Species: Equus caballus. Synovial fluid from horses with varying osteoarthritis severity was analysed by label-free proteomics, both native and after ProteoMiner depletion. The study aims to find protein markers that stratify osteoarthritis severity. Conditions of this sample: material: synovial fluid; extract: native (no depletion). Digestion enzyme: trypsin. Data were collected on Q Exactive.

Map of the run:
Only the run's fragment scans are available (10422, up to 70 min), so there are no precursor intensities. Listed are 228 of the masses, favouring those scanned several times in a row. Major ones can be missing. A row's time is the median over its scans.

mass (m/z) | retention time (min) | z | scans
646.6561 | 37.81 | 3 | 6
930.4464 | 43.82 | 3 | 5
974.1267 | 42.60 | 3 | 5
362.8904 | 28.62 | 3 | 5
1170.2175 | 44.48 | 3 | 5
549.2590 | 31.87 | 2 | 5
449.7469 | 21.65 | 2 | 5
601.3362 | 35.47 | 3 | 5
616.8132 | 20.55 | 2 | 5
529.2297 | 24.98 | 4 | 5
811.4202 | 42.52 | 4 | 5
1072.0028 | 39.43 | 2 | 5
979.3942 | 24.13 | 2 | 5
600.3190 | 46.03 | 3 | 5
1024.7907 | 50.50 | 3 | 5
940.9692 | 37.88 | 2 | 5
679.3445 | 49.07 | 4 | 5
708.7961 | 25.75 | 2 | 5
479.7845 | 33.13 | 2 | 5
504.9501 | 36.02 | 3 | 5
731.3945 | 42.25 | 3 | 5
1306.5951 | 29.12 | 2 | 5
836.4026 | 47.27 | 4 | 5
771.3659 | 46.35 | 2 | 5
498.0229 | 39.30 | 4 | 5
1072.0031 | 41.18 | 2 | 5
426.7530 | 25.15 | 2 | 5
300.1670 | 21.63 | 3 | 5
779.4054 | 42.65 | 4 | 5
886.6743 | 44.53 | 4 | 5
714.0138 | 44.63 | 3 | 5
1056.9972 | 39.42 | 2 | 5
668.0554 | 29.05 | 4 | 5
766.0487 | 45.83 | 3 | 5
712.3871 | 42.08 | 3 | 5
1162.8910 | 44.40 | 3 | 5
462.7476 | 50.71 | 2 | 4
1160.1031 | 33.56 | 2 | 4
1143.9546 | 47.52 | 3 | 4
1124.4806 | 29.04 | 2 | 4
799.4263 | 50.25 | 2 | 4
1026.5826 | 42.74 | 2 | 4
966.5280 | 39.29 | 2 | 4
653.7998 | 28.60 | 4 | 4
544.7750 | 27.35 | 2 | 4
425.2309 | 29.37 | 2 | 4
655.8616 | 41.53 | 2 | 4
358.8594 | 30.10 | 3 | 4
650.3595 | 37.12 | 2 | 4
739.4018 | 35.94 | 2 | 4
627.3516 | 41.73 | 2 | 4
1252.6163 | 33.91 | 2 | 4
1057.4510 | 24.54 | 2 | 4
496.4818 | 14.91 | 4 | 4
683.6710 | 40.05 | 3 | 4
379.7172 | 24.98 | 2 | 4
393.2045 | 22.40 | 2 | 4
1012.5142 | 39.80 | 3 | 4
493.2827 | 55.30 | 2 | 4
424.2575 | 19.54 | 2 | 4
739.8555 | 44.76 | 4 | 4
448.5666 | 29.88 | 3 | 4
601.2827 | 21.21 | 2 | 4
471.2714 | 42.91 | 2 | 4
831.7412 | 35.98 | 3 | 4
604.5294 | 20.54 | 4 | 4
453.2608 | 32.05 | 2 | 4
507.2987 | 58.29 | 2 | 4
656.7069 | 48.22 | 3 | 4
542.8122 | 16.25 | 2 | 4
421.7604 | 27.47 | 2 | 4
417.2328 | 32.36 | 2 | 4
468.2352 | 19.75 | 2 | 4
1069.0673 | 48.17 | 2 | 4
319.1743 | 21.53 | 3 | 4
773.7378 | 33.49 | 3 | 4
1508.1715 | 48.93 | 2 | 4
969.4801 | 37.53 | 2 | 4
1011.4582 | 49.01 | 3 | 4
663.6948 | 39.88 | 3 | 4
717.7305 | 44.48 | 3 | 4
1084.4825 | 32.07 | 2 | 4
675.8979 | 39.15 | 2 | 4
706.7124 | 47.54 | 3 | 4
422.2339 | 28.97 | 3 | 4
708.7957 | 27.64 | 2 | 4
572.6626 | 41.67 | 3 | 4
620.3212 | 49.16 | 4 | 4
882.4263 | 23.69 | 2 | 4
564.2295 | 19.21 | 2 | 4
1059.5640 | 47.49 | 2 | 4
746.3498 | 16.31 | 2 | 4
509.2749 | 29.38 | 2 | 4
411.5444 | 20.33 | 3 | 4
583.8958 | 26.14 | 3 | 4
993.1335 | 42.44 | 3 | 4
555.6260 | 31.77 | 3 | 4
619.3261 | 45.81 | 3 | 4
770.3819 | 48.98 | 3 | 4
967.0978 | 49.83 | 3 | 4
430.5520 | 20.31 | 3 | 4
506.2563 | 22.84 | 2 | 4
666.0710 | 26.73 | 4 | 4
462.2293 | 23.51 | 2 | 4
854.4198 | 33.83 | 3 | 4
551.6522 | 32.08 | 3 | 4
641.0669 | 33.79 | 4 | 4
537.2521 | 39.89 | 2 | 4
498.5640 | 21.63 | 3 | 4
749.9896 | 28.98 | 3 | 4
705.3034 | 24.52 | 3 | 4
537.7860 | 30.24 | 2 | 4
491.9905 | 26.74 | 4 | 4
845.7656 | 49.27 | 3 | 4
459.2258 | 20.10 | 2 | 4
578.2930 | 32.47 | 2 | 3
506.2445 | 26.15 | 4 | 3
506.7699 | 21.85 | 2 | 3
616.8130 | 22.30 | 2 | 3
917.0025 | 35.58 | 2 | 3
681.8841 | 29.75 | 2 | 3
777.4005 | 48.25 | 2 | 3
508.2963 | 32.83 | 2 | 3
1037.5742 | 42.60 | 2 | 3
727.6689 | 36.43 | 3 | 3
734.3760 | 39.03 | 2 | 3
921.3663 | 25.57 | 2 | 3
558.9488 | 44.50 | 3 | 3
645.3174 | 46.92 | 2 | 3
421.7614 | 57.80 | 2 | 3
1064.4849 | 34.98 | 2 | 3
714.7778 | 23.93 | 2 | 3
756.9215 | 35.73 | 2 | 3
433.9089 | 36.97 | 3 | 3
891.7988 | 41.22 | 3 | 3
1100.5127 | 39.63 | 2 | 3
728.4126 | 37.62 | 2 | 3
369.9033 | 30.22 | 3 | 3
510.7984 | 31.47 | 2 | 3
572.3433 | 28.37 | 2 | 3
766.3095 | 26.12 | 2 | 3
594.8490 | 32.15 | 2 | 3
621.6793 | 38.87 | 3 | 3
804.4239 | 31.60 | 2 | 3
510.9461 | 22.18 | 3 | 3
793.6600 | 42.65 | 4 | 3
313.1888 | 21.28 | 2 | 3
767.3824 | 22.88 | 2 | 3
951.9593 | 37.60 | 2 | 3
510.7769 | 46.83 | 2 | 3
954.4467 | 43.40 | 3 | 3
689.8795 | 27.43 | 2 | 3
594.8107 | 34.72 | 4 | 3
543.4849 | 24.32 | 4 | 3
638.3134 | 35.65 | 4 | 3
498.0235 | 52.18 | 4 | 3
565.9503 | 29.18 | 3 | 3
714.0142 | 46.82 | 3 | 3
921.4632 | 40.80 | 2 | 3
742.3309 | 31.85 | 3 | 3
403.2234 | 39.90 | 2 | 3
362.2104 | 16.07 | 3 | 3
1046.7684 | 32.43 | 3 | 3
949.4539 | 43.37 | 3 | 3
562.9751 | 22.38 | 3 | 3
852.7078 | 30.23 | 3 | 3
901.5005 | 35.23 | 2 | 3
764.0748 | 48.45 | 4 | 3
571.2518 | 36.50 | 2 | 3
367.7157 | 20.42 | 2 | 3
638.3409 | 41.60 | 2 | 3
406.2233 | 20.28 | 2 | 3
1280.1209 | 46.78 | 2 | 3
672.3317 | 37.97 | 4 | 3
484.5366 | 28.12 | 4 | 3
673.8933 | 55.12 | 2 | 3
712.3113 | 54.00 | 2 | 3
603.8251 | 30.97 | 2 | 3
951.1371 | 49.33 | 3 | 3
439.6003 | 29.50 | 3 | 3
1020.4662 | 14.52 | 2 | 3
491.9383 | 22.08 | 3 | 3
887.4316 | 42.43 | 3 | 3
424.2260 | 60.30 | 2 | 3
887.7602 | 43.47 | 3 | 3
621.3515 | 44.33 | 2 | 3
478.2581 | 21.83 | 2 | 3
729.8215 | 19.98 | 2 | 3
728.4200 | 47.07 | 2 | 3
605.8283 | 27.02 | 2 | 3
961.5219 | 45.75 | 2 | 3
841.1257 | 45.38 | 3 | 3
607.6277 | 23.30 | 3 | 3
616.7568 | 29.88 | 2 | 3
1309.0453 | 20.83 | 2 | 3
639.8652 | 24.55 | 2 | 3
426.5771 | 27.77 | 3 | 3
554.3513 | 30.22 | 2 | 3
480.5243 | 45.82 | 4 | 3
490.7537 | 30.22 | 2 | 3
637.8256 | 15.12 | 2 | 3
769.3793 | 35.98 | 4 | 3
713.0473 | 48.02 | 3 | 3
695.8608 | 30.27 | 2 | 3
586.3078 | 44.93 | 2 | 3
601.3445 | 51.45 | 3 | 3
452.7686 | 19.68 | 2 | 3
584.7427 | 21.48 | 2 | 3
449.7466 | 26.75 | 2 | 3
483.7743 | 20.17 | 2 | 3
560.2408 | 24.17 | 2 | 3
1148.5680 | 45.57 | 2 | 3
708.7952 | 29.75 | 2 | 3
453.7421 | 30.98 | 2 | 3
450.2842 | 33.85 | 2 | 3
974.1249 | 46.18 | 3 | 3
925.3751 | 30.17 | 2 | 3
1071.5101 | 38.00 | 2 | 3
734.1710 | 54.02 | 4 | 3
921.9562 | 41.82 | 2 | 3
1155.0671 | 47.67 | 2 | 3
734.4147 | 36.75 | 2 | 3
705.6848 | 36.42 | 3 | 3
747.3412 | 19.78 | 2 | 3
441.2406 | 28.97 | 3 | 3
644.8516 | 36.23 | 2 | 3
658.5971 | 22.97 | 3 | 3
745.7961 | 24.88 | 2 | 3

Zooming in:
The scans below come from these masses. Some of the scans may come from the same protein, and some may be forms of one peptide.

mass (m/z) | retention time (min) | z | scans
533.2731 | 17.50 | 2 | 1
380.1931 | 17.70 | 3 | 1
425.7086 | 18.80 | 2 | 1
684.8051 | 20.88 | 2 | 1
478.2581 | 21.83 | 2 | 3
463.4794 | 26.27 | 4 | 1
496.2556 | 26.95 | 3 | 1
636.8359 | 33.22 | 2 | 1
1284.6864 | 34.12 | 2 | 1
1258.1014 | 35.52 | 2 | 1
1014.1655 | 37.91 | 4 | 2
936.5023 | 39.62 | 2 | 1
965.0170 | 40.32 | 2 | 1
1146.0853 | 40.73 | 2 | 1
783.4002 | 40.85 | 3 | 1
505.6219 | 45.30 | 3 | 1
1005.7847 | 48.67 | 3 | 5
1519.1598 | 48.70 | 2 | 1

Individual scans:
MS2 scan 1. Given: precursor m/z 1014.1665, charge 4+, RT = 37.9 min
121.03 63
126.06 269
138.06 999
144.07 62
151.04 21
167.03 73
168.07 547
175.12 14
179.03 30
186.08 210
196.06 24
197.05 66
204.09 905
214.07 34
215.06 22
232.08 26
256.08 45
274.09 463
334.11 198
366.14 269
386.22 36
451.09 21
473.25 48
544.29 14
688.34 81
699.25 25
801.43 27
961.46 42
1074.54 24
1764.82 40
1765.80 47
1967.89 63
Ions assigned: 175.12 (y1 +R), 386.22 (y4 +GPG), 473.25 (y5 +S), 544.29 (y6 +A), 688.34 (y8 +GS), 801.43 (y9 +I), 961.46 (y10 +C(cam)), 1074.54 (y11 +L), 138.06 (HexNAc fragment oxonium), 144.07 (HexNAc fragment oxonium), 168.07 (HexNAc-2H2O oxonium), 186.08 (HexNAc-H2O oxonium), 204.09 (HexNAc oxonium), 274.09 (NeuAc-H2O oxonium), 366.14 (HexHexNAc oxonium), 1764.82 (Y0), 1967.89 (Y1)
Best hit: NSTLC(cam)DLC(cam)IGSASGPGR carrying about 2288 Da of N-glycan of unsettled composition, taking the precursor as the M+1 isotope peak, highly likely, 90%

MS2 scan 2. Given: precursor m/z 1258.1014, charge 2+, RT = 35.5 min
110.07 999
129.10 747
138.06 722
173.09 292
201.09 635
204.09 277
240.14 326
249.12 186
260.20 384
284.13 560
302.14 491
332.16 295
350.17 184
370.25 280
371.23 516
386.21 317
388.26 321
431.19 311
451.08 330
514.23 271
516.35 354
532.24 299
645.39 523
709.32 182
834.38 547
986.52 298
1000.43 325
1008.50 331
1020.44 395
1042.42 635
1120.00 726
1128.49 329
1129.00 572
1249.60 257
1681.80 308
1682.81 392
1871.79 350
Ions assigned: 260.20 (y2 +IK), 388.26 (y3 +Q), 516.35 (y4 +K), 645.39 (y5 +E), 986.52 (y8 +PED), 1681.80 (y14), 201.09 (b2 +AE), 302.14 (b3 +T), 834.38 (b7), 1042.42 (b9 +AD(na)), 1000.43 (b17++), 1128.49 (b19++ +KQ), 129.10 (y1-H2O), 370.25 (y3-H2O), 371.23 (y3-NH3), 284.13 (b3-H2O), 431.19 (b4-H2O), 532.24 (b5-H2O), 1120.00 (b19-NH3++), 173.09 (a2), 1249.60 (precursor-NH3++), 249.12 (int. TF), 332.16 (int. TFT-H2O), 350.17 (int. TFT), 386.21 (int. EKQ), 110.07 (imm(H)), 1129.00 (b19++ iso1), 1682.81 (y14 iso1)
Best hit: AETFTFHADIC(cam)TLPEDEKQIK plus a sodium ion in place of a proton (+21.982 Da), site not determined, about even, 40%

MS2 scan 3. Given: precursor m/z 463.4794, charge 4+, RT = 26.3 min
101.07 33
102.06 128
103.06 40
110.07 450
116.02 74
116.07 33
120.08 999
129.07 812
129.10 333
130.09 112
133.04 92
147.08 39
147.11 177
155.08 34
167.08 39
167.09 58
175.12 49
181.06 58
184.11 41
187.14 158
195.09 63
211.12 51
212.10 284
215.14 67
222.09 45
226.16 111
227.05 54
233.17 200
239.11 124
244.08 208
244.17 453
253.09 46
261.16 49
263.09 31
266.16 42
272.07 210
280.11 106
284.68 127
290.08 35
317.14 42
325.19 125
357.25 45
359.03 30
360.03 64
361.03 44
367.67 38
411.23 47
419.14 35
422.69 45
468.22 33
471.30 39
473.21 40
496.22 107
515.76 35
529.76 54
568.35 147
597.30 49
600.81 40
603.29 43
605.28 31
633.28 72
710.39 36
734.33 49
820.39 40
Ions assigned: 147.11 (y1 +K), 244.17 (y2 +P), 357.25 (y3 +L), 471.30 (y4 +N), 568.35 (y5 +P), 284.68 (y5++), 600.81 (y10++), 290.08 (b2 +EC(cam)), 129.10 (y1-H2O), 130.09 (y1-NH3), 226.16 (y2-H2O), 272.07 (b2-H2O), 419.14 (b3-H2O), 633.28 (b5-H2O), 102.06 (a1), 184.11 (int. PN-CO), 187.14 (int. LT-CO), 211.12 (int. TH-CO), 212.10 (int. PN), 215.14 (int. LT), 233.17 (int. FL-CO), 239.11 (int. TH), 253.09 (int. DH), 261.16 (int. FL), 266.16 (int. HK), 325.19 (int. PNL), 496.22 (int. HKDD), 110.07 (imm(H)), 120.08 (imm(F)), 133.04 (imm(C(cam)))
Best hit: EC(cam)FLTHKDDHPNLPK, almost certain, 99%

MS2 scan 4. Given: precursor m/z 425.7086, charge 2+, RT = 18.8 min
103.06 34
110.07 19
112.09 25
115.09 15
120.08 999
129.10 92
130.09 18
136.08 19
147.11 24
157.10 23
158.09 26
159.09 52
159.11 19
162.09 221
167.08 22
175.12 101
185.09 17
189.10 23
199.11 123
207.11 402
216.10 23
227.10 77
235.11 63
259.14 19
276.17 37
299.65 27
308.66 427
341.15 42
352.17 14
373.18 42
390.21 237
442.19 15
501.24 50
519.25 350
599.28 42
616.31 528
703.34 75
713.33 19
Ions assigned: 175.12 (y1 +R), 276.17 (y2 +T), 390.21 (y3 +N), 519.25 (y4 +E), 616.31 (y5 +P), 308.66 (y5++), 703.34 (y6 +S), 352.17 (y6++), 235.11 (b2 +FS), 158.09 (y1-NH3), 259.14 (y2-NH3), 373.18 (y3-NH3), 501.24 (y4-H2O), 599.28 (y5-NH3), 299.65 (y5-H2O++), 207.11 (a2), 157.10 (int. SP-CO), 167.08 (int. SP-H2O), 185.09 (int. SP), 199.11 (int. PE-CO), 216.10 (int. NT), 227.10 (int. PE), 341.15 (int. PEN), 442.19 (int. PENT), 112.09 (imm(R-NH3)), 120.08 (imm(F))
Best hit: FSPENTR, almost certain, 99%

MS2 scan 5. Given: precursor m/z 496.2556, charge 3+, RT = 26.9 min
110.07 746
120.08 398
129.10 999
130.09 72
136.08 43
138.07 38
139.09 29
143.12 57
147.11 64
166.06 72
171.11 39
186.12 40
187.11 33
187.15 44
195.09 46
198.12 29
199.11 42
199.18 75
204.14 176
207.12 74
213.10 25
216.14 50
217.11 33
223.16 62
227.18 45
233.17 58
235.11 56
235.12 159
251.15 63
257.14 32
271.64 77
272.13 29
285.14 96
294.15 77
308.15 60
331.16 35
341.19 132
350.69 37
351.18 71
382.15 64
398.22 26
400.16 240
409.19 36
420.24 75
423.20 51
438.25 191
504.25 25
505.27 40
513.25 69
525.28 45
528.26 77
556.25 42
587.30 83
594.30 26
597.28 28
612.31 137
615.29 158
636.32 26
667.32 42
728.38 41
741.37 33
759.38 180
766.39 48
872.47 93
Ions assigned: 147.11 (y1 +K), 204.14 (y2 +G), 341.19 (y3 +H), 438.25 (y4 +P), 525.28 (y5 +S), 612.31 (y6 +S), 759.38 (y7 +F), 872.47 (y8 +L), 505.27 (y9++ +H), 636.32 (y11++ +DF), 216.14 (b2 +SK), 331.16 (b3 +D), 615.29 (b5 +FH), 308.15 (b5++), 728.38 (b6 +L), 129.10 (y1-H2O), 130.09 (y1-NH3), 186.12 (y2-H2O), 187.11 (y2-NH3), 420.24 (y4-H2O), 594.30 (y6-H2O), 741.37 (y7-H2O), 198.12 (b2-H2O), 199.11 (b2-NH3), 597.28 (b5-H2O), 587.30 (a5), 195.09 (int. HG), 207.12 (int. PH-CO), 223.16 (int. HL-CO), 235.11 (int. FS), 235.12 (int. PH), 251.15 (int. HL), 257.14 (int. FH-CO), 272.13 (int. SSP), 285.14 (int. FH), 398.22 (int. FHL), 400.16 (int. DFH), 409.19 (int. SSPH), 513.25 (int. DFHL), 528.26 (int. KDFH), 110.07 (imm(H)), 120.08 (imm(F))
Best hit: SKDFHLFSSPHGK, almost certain, 99%

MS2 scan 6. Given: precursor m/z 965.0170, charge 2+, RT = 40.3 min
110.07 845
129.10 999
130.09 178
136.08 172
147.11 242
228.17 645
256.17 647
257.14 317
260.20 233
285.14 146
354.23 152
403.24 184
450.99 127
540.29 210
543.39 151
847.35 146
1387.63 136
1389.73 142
Ions assigned: 147.11 (y1 +K), 260.20 (y2 +I), 543.39 (y5 +IGL), 1389.73 (y12), 256.17 (b2 +(cam)-VV), 403.24 (b3 +F), 540.29 (b4 +H), 130.09 (y1-NH3), 129.10 (a1), 228.17 (a2), 257.14 (int. FH-CO), 285.14 (int. FH), 110.07 (imm(H)), 136.08 (imm(Y))
Best hit: (cam)-VVFHPDYQEVDIGLIK, about even, 40%

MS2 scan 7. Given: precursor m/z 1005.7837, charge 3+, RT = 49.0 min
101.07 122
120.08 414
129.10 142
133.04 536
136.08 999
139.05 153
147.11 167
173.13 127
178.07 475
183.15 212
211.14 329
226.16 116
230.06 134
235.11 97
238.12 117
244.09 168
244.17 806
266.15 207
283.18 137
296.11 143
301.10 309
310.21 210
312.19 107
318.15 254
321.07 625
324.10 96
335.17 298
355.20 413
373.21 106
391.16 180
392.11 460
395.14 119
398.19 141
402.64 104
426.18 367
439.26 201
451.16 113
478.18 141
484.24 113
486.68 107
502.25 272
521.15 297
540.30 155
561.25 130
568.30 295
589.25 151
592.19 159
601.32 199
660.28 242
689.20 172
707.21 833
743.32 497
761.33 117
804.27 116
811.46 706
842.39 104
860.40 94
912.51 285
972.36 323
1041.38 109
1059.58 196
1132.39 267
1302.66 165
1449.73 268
Ions assigned: 147.11 (y1 +K), 244.17 (y2 +P), 373.21 (y3 +E), 502.25 (y4 +E), 601.32 (y5 +V), 811.46 (y7 +PL), 912.51 (y8 +T), 1059.58 (y9 +F), 1302.66 (y11 +DQ), 1449.73 (y12 +F), 321.07 (b2 +C(cam)C(cam)), 392.11 (b3 +A), 521.15 (b4 +E), 592.19 (b5 +A), 707.21 (b6 +D), 804.27 (b7 +P), 972.36 (b9 +PA), 1132.39 (b10 +C(cam)), 129.10 (y1-H2O), 226.16 (y2-H2O), 355.20 (y3-H2O), 484.24 (y4-H2O), 689.20 (b6-H2O), 133.04 (a1), 183.15 (int. PL-CO), 211.14 (int. PL), 235.11 (int. YA), 244.09 (int. DQ), 266.15 (int. PPA), 296.11 (int. C(cam)Y-CO), 310.21 (int. PLV), 312.19 (int. TPL), 324.10 (int. C(cam)Y), 391.16 (int. FDQ), 395.14 (int. AC(cam)Y), 426.18 (int. PPAC(cam)), 439.26 (int. PLVE), 568.30 (int. PLVEE), 589.25 (int. PPAC(cam)Y), 660.28 (int. PPAC(cam)YA), 101.07 (imm(Q)), 120.08 (imm(F)), 136.08 (imm(Y))
Best hit: C(cam)C(cam)AEADPPAC(cam)YATVFDQFTPLVEEPK, almost certain, 99%

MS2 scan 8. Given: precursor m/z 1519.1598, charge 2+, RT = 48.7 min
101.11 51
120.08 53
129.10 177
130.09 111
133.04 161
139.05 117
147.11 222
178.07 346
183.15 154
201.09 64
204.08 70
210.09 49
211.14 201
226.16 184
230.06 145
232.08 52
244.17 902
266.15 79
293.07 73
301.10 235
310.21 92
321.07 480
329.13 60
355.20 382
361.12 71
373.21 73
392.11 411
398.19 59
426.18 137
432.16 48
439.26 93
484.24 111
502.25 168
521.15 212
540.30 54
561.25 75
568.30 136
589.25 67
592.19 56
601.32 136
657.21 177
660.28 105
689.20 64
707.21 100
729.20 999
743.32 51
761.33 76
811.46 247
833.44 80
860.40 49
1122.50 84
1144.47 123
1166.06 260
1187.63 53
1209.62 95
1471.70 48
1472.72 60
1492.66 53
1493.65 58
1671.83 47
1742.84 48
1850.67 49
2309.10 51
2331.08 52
Against scan 7, the neutral mass is about 21.98 Da heavier. Recurring here: scan 7's b5, b6, y1, y2, y3, y4, y5 and y7. Shifted by that mass: scan 7's y12 to 1471.70.
Ions assigned: 147.11 (y1 +K), 244.17 (y2 +P), 373.21 (y3 +E), 502.25 (y4 +E), 601.32 (y5 +V), 811.46 (y7 +PL), 1187.63 (y10 +QFT), 1471.70 (y12 +FD(na)), 1671.83 (y14 +TV), 1166.06 (y20++), 321.07 (b2 +C(cam)C(cam)), 392.11 (b3 +A), 521.15 (b4 +E), 592.19 (b5 +A), 707.21 (b6 +D), 129.10 (y1-H2O), 130.09 (y1-NH3), 226.16 (y2-H2O), 355.20 (y3-H2O), 484.24 (y4-H2O), 689.20 (b6-H2O), 133.04 (a1), 293.07 (a2), 183.15 (int. PL-CO), 201.09 (int. AE), 204.08 (int. C(cam)A-CO), 211.14 (int. PL), 232.08 (int. C(cam)A), 266.15 (int. PPA), 310.21 (int. PLV), 329.13 (int. PAC(cam)), 361.12 (int. C(cam)AE), 426.18 (int. PPAC(cam)), 432.16 (int. C(cam)AEA), 439.26 (int. PLVE), 568.30 (int. PLVEE), 589.25 (int. PPAC(cam)Y), 660.28 (int. PPAC(cam)YA), 101.11 (imm(K)), 120.08 (imm(F)), 1472.72 (y12 iso1)
Best hit: C(cam)C(cam)AEADPPAC(cam)YATVFDQFTPLVEEPK with a sodium ion in place of a proton (+21.982 Da); the site is not settled, highly likely, 90%

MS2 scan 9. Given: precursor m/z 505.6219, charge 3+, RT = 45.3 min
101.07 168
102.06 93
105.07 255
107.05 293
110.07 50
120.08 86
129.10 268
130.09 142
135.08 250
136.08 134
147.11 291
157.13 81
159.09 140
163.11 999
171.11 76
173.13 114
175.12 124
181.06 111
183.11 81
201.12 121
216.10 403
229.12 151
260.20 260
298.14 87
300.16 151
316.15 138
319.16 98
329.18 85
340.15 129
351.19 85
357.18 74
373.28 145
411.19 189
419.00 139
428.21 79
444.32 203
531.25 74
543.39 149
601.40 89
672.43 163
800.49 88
Ions assigned: 147.11 (y1 +K), 260.20 (y2 +L), 373.28 (y3 +L), 444.32 (y4 +A), 543.39 (y5 +V), 672.43 (y6 +E), 800.49 (y7 +Q), 216.10 (b2 +SQ), 329.18 (b3 +L), 531.25 (b5 +DS), 129.10 (y1-H2O), 130.09 (y1-NH3), 298.14 (int. LDS-H2O), 300.16 (int. EVA), 316.15 (int. LDS), 357.18 (int. QLD), 428.21 (int. AQEV), 101.07 (imm(Q)), 102.06 (imm(E))
Best hit: SQLDSLAQEVALLK, almost certain, 99%

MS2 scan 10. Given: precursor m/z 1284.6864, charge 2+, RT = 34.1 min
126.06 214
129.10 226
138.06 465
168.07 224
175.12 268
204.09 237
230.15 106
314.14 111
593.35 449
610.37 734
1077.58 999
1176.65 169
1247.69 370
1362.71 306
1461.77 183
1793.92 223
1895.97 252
Ions assigned: 175.12 (y1 +R), 610.37 (y5), 1077.58 (y10), 1176.65 (y11 +V), 1247.69 (y12 +A), 1362.71 (y13 +D), 1461.77 (y14 +V), 1793.92 (y17 +GFQ), 230.15 (b2 +TK), 593.35 (y5-NH3)
Best hit: TKTETITGFQVDAVPANGQPPIQR, highly likely, 90%

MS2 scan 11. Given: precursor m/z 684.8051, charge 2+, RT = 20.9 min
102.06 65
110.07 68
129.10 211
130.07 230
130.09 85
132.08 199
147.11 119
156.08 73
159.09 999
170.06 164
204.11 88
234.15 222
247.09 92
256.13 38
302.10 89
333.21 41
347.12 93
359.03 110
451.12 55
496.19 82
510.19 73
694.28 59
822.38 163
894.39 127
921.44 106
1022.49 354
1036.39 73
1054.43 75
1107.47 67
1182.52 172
Ions assigned: 147.11 (y1 +K), 234.15 (y2 +S), 333.21 (y3 +V), 822.38 (y7), 921.44 (y8 +V), 1022.49 (y9 +T), 1182.52 (y10 +C(cam)), 347.12 (b2 +WC(cam)), 1036.39 (b8), 129.10 (y1-H2O), 130.09 (y1-NH3), 510.19 (b8-NH3++), 110.07 (imm(H)), 159.09 (imm(W))
Best hit: WC(cam)TVSNHEVSK with a sodium ion in place of a proton (+21.982 Da) (unlocalised), highly likely, 90%

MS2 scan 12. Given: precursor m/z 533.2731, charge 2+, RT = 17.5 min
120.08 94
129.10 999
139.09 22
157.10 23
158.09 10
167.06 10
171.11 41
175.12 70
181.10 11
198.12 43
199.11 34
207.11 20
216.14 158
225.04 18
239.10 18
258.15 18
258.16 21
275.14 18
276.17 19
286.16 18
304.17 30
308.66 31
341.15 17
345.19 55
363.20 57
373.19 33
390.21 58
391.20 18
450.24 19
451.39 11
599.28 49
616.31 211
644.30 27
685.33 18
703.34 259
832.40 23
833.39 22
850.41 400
Relative to scan 4, the neutral mass is about 215.13 Da heavier. Shared peaks include that scan's y1, y2, y3, y5, y5++ and y6. Shifted by that mass: scan 4's b2 to 450.24 (b4 here).
Ions assigned: 175.12 (y1 +R), 276.17 (y2 +T), 390.21 (y3 +N), 616.31 (y5 +PE), 308.66 (y5++), 703.34 (y6 +S), 850.41 (y7 +F), 216.14 (b2 +SK), 363.20 (b3 +F), 450.24 (b4 +S), 158.09 (y1-NH3), 373.19 (y3-NH3), 599.28 (y5-NH3), 685.33 (y6-H2O), 832.40 (y7-H2O), 833.39 (y7-NH3), 198.12 (b2-H2O), 199.11 (b2-NH3), 345.19 (b3-H2O), 341.15 (int. PEN), 120.08 (imm(F))
Best hit: SKFSPENTR, almost certain, 99%

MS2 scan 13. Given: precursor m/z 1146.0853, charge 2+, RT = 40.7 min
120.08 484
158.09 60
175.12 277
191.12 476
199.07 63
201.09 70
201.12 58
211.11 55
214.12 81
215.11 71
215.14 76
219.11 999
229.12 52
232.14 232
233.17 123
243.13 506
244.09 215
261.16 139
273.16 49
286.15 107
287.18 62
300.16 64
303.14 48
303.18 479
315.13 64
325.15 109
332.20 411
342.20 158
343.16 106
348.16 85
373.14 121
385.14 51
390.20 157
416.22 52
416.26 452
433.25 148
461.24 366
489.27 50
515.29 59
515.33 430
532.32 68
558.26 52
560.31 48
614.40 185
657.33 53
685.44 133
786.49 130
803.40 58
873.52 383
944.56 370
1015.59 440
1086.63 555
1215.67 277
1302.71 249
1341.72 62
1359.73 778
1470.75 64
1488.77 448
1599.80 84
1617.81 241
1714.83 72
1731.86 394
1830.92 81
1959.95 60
Ions assigned: 175.12 (y1 +R), 232.14 (y2 +G), 303.18 (y3 +A), 416.26 (y4 +I), 515.33 (y5 +V), 614.40 (y6 +V), 685.44 (y7 +A), 786.49 (y8 +T), 873.52 (y9 +S), 944.56 (y10 +A), 1015.59 (y11 +A), 1086.63 (y12 +A), 1215.67 (y13 +E), 1302.71 (y14 +S), 1359.73 (y15 +G), 1488.77 (y16 +E), 1617.81 (y17 +E), 1731.86 (y18 +N), 1830.92 (y19 +V), 1959.95 (y20 +E), 219.11 (b2 +AF), 332.20 (b3 +L), 461.24 (b4 +E), 560.31 (b5 +V), 803.40 (b7 +NE), 158.09 (y1-NH3), 215.11 (y2-NH3), 286.15 (y3-NH3), 1341.72 (y15-H2O), 1470.75 (y16-H2O), 1599.80 (y17-H2O), 1714.83 (y18-NH3), 657.33 (b6-NH3), 191.12 (a2), 433.25 (a4), 532.32 (a5), 201.09 (int. EA), 201.12 (int. EV-CO), 211.11 (int. EV-H2O), 214.12 (int. VN), 215.14 (int. LE-CO), 229.12 (int. EV), 233.17 (int. FL-CO), 243.13 (int. LE), 244.09 (int. NE), 261.16 (int. FL), 325.15 (int. EVN-H2O), 342.20 (int. LEV), 343.16 (int. EVN), 373.14 (int. NEE), 390.20 (int. FLE), 489.27 (int. FLEV), 120.08 (imm(F))
Best hit: AFLEVNEEGSEAAASTAVVIAGR, almost certain, 99%

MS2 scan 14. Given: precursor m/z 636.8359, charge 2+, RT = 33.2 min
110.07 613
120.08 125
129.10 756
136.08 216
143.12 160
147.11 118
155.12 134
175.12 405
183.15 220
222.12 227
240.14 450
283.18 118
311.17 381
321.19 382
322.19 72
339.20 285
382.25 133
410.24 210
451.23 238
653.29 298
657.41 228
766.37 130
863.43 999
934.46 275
Ions assigned: 175.12 (y1 +R), 322.19 (y2 +F), 451.23 (y3 +E), 653.29 (y5 +SD), 766.37 (y6 +L), 863.43 (y7 +P), 934.46 (y8 +A), 240.14 (b2 +(pyro)-QK), 339.20 (b3 +V), 410.24 (b4 +A), 222.12 (b2-H2O), 321.19 (b3-H2O), 382.25 (a4), 120.08 (imm(F))
Best hit: (pyro)-QKVAPLSDEFR, almost certain, 99%

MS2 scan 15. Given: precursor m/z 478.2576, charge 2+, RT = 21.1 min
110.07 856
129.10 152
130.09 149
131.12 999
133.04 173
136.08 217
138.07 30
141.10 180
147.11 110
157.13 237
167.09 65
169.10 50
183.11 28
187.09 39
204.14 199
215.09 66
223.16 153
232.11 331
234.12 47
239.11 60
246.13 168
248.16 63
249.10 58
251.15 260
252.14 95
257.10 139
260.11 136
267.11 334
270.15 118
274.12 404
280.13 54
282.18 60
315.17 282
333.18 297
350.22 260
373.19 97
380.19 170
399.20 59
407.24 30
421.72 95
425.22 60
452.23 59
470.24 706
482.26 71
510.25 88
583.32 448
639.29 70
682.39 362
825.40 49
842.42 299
Ions assigned: 147.11 (y1 +K), 333.18 (y2 +E(cam)), 470.24 (y3 +H), 583.32 (y4 +L), 682.39 (y5 +V), 842.42 (y6 +C(cam)), 421.72 (y6++), 274.12 (b2 +LC(cam)), 373.19 (b3 +V), 129.10 (y1-H2O), 130.09 (y1-NH3), 315.17 (y2-H2O), 452.23 (y3-H2O), 825.40 (y6-NH3), 246.13 (a2), 223.16 (int. LH-CO), 232.11 (int. C(cam)V-CO), 251.15 (int. LH), 260.11 (int. C(cam)V), 350.22 (int. VLH), 510.25 (int. C(cam)VLH), 110.07 (imm(H)), 133.04 (imm(C(cam)))
Best hit: LC(cam)VLHE(cam)K, more likely than not, 75%

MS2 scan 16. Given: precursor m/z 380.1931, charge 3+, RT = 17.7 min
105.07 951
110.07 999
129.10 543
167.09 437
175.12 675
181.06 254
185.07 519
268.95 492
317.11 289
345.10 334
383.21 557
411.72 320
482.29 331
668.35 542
Ions assigned: 175.12 (y1 +R), 482.29 (y3 +H(cam)L), 668.35 (y5 +GE), 383.21 (y6++ +P), 411.72 (y7++ +G), 110.07 (imm(H))
Best hit: SQTGPGEH(cam)LR, more likely than not, 70%

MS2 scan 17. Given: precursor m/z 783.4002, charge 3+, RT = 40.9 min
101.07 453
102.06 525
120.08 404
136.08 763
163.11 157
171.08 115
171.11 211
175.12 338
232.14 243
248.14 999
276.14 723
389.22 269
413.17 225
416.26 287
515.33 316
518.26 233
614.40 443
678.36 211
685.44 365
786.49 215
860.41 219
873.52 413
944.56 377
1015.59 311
Relative to scan 13, the neutral mass is about 57.02 Da heavier. The peaks in common include scan 13's y4, y5, y6, y7, y8, y9, y10 and y11. Shifted by that mass: scan 13's b2 to 276.14, b3 to 389.22, b4 to 518.26, b7 to 860.41.
Ions assigned: 175.12 (y1 +R), 232.14 (y2 +G), 416.26 (y4 +IA), 515.33 (y5 +V), 614.40 (y6 +V), 685.44 (y7 +A), 786.49 (y8 +T), 873.52 (y9 +S), 944.56 (y10 +A), 1015.59 (y11 +A), 276.14 (b2 +(cam)-AF), 389.22 (b3 +L), 518.26 (b4 +E), 860.41 (b7 +VNE), 101.07 (a1), 248.14 (a2), 171.11 (int. AV), 102.06 (imm(E)), 120.08 (imm(F))
Best hit: (cam)-AFLEVNEEGSEAAASTAVVIAGR, more likely than not, 65%

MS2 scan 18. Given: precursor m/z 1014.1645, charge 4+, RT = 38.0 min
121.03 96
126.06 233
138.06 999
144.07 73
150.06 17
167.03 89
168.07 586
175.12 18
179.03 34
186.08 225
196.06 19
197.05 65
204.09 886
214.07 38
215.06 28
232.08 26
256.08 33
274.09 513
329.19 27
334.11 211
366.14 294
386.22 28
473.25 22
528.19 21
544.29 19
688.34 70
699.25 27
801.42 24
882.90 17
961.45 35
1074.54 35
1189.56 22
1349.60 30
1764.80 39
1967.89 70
Ions assigned: 175.12 (y1 +R), 329.19 (y3 +PG), 386.22 (y4 +G), 473.25 (y5 +S), 544.29 (y6 +A), 688.34 (y8 +GS), 801.42 (y9 +I), 961.45 (y10 +C(cam)), 1074.54 (y11 +L), 1189.56 (y12 +D), 1349.60 (y13 +C(cam)), 138.06 (HexNAc fragment oxonium), 144.07 (HexNAc fragment oxonium), 168.07 (HexNAc-2H2O oxonium), 186.08 (HexNAc-H2O oxonium), 204.09 (HexNAc oxonium), 274.09 (NeuAc-H2O oxonium), 366.14 (HexHexNAc oxonium), 528.19 (Hex2HexNAc oxonium), 882.90 (Y0++), 1764.80 (Y0), 1967.89 (Y1)
Best hit: NSTLC(cam)DLC(cam)IGSASGPGR plus an N-glycan near 2288 Da; its composition is open, taking the precursor as the M+1 isotope peak, highly likely, 90%

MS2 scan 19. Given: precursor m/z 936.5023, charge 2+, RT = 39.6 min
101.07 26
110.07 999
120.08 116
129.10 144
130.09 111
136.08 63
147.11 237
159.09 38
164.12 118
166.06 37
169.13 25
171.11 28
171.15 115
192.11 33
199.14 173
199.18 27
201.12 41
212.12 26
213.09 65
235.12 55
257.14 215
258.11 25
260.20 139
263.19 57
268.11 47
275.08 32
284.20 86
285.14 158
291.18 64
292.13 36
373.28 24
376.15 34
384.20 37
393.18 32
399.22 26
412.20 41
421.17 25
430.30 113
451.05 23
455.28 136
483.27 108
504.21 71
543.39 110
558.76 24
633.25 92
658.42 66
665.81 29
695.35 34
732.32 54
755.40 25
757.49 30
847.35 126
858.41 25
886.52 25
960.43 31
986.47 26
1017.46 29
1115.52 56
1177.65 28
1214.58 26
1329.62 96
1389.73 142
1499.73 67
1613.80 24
Ions assigned: 147.11 (y1 +K), 260.20 (y2 +I), 373.28 (y3 +L), 430.30 (y4 +G), 543.39 (y5 +I), 658.42 (y6 +D), 757.49 (y7 +V), 886.52 (y8 +E), 1177.65 (y10 +YQ), 1389.73 (y12 +PD), 199.14 (b2 +VV), 483.27 (b4 +FH), 695.35 (b6 +PD), 858.41 (b7 +Y), 986.47 (b8 +Q), 1115.52 (b9 +E), 1214.58 (b10 +V), 1329.62 (b11 +D), 1499.73 (b13 +IG), 129.10 (y1-H2O), 130.09 (y1-NH3), 171.15 (a2), 455.28 (a4), 171.11 (int. IG), 213.09 (int. PD), 235.12 (int. HP), 257.14 (int. FH-CO), 258.11 (int. QE), 284.20 (int. IGL), 285.14 (int. FH), 292.13 (int. YQ), 376.15 (int. PDY), 384.20 (int. VFH), 399.22 (int. DIGL), 421.17 (int. YQE), 504.21 (int. PDYQ), 633.25 (int. PDYQE), 732.32 (int. PDYQEV), 101.07 (imm(Q)), 110.07 (imm(H)), 120.08 (imm(F)), 136.08 (imm(Y))
Best hit: VVFHPDYQEVDIGLIK, almost certain, 99%

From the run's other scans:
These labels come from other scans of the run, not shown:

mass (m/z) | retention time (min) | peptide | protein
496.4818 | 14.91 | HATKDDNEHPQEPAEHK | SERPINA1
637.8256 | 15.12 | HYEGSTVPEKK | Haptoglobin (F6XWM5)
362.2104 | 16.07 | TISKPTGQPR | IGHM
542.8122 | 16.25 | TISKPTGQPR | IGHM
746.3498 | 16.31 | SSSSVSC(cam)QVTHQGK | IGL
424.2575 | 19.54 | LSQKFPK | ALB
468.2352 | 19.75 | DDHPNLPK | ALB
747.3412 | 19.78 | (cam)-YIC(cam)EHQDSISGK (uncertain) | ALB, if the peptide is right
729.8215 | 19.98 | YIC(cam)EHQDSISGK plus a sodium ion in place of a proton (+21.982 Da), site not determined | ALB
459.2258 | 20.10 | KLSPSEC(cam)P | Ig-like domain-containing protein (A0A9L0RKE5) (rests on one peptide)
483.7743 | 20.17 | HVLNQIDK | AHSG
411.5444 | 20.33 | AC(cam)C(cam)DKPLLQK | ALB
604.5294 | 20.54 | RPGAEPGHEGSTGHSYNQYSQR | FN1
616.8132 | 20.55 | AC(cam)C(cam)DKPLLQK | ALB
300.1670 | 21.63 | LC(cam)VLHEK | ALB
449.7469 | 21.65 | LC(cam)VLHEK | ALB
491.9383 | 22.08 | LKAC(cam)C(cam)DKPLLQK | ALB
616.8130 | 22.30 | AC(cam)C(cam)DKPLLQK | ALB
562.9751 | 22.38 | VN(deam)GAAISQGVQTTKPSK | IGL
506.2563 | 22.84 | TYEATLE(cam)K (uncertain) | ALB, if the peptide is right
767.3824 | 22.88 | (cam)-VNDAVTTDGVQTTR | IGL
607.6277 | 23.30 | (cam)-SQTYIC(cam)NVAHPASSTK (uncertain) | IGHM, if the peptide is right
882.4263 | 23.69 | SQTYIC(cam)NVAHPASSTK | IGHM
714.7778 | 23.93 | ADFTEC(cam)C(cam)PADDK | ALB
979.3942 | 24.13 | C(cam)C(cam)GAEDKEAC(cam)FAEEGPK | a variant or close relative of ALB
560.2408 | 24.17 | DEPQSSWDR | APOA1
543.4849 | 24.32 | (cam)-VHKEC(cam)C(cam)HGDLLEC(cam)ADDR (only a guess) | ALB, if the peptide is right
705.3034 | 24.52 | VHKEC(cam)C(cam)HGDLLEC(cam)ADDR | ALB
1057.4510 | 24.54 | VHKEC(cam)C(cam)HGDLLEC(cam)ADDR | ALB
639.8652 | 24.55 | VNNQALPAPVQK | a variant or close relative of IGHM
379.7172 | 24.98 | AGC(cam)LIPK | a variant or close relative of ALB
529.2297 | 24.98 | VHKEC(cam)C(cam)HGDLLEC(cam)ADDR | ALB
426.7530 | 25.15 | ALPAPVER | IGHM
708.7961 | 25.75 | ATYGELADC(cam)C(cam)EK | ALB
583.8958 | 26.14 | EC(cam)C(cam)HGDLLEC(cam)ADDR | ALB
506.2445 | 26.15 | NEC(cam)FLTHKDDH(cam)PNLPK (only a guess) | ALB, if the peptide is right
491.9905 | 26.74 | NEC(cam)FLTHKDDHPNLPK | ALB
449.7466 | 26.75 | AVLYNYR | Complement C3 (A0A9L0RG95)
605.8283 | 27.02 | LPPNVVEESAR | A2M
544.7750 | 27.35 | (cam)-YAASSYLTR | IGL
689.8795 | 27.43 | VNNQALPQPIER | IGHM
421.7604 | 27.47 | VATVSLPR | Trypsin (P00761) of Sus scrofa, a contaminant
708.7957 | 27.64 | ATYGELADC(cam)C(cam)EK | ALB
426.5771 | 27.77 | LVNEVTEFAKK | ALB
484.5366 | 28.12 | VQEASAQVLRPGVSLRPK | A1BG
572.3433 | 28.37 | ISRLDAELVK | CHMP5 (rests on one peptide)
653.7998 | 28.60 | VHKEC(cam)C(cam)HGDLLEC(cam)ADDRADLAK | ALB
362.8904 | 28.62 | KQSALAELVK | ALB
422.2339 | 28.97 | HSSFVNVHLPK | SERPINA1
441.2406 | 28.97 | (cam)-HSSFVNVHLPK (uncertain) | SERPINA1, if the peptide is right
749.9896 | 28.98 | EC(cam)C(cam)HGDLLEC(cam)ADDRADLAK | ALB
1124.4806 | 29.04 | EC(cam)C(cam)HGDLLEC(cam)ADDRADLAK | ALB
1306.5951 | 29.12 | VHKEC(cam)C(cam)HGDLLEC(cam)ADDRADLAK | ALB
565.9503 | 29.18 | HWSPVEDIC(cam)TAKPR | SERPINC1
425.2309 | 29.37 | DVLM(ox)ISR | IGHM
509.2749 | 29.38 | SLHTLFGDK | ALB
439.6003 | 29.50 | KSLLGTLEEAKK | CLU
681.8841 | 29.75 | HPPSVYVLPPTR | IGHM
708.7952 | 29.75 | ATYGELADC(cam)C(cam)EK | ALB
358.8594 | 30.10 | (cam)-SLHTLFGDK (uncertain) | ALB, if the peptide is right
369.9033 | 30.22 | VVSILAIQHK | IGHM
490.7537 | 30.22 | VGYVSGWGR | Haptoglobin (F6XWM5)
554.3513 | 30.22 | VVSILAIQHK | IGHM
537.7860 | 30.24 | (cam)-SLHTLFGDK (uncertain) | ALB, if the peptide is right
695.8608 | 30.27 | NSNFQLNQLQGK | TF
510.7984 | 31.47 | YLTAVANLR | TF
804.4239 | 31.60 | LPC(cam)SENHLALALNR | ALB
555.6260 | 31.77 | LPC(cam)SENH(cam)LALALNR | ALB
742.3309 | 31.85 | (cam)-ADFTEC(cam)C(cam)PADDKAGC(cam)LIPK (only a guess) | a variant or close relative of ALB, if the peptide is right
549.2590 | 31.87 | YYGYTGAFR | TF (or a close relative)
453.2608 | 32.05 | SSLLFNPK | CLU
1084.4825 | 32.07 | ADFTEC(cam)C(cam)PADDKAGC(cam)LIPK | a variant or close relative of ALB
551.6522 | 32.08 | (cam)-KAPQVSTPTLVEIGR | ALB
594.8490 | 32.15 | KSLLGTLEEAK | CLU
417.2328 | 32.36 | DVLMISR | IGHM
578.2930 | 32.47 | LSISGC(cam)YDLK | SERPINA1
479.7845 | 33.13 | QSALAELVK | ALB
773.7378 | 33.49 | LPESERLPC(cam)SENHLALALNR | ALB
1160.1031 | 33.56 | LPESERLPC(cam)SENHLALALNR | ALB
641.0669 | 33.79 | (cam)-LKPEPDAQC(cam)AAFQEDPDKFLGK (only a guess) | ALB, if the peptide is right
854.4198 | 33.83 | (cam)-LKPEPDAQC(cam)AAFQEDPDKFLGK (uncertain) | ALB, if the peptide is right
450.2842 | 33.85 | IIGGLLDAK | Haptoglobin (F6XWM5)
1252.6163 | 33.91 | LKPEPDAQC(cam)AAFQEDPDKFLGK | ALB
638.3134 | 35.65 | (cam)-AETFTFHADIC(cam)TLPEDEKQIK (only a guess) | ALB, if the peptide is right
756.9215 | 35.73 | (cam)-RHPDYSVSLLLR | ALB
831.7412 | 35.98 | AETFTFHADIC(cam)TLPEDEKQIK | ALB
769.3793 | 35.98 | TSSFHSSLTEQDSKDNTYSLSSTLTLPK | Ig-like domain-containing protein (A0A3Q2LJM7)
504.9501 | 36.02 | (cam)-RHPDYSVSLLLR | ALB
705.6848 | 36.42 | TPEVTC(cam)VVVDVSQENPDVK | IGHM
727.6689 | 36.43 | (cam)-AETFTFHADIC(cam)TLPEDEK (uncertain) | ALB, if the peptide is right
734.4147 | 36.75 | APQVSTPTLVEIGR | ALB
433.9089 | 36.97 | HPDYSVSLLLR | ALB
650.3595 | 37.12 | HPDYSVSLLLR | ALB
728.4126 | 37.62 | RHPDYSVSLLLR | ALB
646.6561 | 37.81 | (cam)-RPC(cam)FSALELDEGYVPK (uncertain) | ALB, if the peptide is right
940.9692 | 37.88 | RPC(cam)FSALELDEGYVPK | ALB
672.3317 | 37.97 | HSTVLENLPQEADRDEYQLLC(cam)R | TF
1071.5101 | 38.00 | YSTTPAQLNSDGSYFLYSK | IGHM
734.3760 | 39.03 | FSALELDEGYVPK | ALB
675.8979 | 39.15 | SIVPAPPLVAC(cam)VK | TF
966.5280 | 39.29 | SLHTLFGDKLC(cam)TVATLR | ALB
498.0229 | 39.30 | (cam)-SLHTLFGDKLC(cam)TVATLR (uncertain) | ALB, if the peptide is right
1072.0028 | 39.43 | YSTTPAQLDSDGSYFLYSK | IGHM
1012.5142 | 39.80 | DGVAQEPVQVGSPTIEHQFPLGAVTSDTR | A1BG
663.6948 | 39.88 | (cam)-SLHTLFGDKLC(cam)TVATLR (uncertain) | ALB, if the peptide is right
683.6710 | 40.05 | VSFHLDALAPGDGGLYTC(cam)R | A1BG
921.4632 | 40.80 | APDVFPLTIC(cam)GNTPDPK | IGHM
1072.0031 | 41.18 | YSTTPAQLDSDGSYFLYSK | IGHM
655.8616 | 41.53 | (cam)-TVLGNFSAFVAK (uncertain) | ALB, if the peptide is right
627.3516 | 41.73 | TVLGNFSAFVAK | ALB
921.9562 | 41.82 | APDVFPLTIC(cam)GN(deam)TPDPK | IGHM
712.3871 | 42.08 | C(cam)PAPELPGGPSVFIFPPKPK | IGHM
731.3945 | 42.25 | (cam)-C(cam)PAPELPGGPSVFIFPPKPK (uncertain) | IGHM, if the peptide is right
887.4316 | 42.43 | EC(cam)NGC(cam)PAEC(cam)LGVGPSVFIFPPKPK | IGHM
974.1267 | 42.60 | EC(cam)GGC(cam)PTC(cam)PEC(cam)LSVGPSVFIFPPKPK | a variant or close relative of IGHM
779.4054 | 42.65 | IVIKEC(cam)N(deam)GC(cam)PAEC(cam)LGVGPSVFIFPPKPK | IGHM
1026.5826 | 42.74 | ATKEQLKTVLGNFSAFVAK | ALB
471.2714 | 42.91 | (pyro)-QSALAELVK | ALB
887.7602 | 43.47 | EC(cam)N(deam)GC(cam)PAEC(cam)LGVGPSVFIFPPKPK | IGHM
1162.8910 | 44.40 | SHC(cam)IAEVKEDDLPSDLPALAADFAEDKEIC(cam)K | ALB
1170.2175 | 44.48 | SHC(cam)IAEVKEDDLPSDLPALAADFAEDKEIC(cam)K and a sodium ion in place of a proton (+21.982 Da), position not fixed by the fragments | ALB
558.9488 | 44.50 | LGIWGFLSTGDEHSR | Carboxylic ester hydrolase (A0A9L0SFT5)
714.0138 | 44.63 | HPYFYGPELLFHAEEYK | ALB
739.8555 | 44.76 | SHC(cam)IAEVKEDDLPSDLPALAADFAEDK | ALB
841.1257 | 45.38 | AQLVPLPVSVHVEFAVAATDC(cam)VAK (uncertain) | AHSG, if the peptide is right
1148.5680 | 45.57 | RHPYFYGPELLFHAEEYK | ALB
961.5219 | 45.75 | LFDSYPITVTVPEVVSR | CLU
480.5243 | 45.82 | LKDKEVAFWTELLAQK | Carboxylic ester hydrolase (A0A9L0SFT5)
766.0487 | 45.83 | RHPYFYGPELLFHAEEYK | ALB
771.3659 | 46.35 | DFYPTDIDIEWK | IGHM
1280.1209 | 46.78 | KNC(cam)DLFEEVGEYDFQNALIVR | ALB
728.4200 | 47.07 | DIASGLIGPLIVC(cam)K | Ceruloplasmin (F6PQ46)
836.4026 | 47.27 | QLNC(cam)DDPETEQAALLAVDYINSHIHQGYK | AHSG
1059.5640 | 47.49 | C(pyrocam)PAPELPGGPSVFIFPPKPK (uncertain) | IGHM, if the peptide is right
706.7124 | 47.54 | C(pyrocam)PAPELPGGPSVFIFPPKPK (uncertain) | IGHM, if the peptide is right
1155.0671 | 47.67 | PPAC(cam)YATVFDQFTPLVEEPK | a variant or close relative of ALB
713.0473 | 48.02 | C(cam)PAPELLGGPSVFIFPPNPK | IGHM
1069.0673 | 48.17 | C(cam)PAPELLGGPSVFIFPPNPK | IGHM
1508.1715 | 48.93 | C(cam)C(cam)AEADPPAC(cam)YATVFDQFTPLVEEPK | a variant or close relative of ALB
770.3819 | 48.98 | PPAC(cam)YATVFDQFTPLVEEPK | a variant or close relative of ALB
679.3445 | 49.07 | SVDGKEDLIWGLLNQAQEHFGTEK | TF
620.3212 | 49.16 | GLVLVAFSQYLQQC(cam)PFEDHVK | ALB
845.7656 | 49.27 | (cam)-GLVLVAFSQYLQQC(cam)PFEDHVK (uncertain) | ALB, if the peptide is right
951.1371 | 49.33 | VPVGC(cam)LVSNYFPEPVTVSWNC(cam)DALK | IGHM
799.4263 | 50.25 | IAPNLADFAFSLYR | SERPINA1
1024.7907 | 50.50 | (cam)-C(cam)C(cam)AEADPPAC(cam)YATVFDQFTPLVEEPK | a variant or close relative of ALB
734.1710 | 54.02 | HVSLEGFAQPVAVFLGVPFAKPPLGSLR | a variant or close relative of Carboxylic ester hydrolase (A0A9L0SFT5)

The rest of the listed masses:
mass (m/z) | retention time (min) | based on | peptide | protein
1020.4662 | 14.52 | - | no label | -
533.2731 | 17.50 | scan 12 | SKFSPENTR | SERPINC1
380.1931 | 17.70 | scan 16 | SQTGPGEH(cam)LR (uncertain) | THBS4, if the peptide is right
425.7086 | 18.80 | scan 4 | FSPENTR | SERPINC1
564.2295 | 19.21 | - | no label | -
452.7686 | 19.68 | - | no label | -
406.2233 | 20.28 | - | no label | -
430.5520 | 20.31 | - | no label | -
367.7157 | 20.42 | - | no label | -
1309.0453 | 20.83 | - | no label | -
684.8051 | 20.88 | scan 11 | WC(cam)TVSNHEVSK with a sodium ion in place of a proton (+21.982 Da); the site is not settled | TF
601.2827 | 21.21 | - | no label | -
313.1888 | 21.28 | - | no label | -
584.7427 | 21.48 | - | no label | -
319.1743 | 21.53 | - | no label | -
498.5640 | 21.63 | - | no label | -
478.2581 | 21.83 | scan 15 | LC(cam)VLHE(cam)K (uncertain) | ALB, if the peptide is right
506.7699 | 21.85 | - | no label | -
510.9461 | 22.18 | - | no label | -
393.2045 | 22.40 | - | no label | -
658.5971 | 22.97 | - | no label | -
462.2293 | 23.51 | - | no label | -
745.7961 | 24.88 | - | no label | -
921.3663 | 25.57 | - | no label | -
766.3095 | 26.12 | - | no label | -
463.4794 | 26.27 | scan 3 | EC(cam)FLTHKDDHPNLPK | ALB
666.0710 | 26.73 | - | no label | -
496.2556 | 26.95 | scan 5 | SKDFHLFSSPHGK | TF
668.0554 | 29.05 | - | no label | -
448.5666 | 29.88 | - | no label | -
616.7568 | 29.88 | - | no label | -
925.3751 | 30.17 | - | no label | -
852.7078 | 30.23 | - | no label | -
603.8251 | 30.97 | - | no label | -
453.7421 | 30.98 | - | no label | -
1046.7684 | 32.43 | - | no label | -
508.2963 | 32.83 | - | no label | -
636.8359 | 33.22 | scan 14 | (pyro)-QKVAPLSDEFR | APOA1
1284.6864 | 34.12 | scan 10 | TKTETITGFQVDAVPANGQPPIQR | FN1
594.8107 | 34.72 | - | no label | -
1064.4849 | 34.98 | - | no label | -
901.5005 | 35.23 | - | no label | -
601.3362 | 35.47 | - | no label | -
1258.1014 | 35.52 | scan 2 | AETFTFHADIC(cam)TLPEDEKQIK with a sodium ion in place of a proton (+21.982 Da); the site is not settled (only a guess) | ALB, if the peptide is right
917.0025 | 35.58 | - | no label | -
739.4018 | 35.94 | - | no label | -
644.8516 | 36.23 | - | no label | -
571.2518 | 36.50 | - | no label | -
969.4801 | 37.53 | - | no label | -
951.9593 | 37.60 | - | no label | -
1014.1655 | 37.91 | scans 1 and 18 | NSTLC(cam)DLC(cam)IGSASGPGR with an N-glycan of about 2288 Da, composition not settled, taking the precursor as the M+1 isotope peak | TF (or a close relative)
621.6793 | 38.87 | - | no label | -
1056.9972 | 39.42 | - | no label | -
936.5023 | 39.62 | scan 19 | VVFHPDYQEVDIGLIK | Haptoglobin (F6XWM5)
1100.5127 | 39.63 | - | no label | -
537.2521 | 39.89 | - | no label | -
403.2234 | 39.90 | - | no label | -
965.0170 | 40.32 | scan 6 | (cam)-VVFHPDYQEVDIGLIK (only a guess) | Haptoglobin (F6XWM5), if the peptide is right
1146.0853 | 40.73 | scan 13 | AFLEVNEEGSEAAASTAVVIAGR | SERPINC1
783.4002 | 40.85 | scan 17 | (cam)-AFLEVNEEGSEAAASTAVVIAGR (uncertain) | SERPINC1, if the peptide is right
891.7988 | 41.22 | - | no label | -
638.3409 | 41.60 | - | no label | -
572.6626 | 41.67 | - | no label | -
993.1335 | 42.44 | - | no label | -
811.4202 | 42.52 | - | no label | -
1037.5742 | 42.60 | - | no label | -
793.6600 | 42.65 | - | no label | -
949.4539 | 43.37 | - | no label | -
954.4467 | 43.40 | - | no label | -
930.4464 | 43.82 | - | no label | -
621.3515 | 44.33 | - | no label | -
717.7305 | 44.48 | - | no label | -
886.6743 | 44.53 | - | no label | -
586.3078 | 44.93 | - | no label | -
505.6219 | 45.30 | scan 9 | SQLDSLAQEVALLK | CLEC3B
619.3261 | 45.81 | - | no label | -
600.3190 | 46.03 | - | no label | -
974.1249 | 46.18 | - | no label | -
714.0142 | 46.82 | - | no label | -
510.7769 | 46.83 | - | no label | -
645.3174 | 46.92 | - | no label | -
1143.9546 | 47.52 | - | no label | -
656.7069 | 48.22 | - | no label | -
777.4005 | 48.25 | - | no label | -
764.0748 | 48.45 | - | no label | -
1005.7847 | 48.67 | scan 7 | C(cam)C(cam)AEADPPAC(cam)YATVFDQFTPLVEEPK | a variant or close relative of ALB
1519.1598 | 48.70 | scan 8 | C(cam)C(cam)AEADPPAC(cam)YATVFDQFTPLVEEPK + a sodium ion in place of a proton (+21.982 Da) (site open) | a variant or close relative of ALB
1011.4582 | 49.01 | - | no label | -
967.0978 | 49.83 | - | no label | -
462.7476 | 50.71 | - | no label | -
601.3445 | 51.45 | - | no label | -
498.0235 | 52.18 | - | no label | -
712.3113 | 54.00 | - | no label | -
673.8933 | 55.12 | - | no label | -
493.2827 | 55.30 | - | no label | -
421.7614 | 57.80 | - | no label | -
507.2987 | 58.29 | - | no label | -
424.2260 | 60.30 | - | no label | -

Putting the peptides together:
- Scans 1, 5, 11 and 18: 3 peptides of Serotransferrin (TF, P27425). These scans cover residues 25-35, 300-312 and 515-531 of its 706 residues. 1 of the peptides could also come from a close relative.
- Scans 3, 7 and 8: 2 peptides of Albumin (ALB, P35747) or of its close relatives. Scans 2 and 15 may belong here too.
- Scans 4, 12 and 13: 3 peptides of Antithrombin-III (SERPINC1, A0A9L0S3J2). These scans cover residues 321-329 and 465-487 of its 524 residues. Scan 17 may belong here too.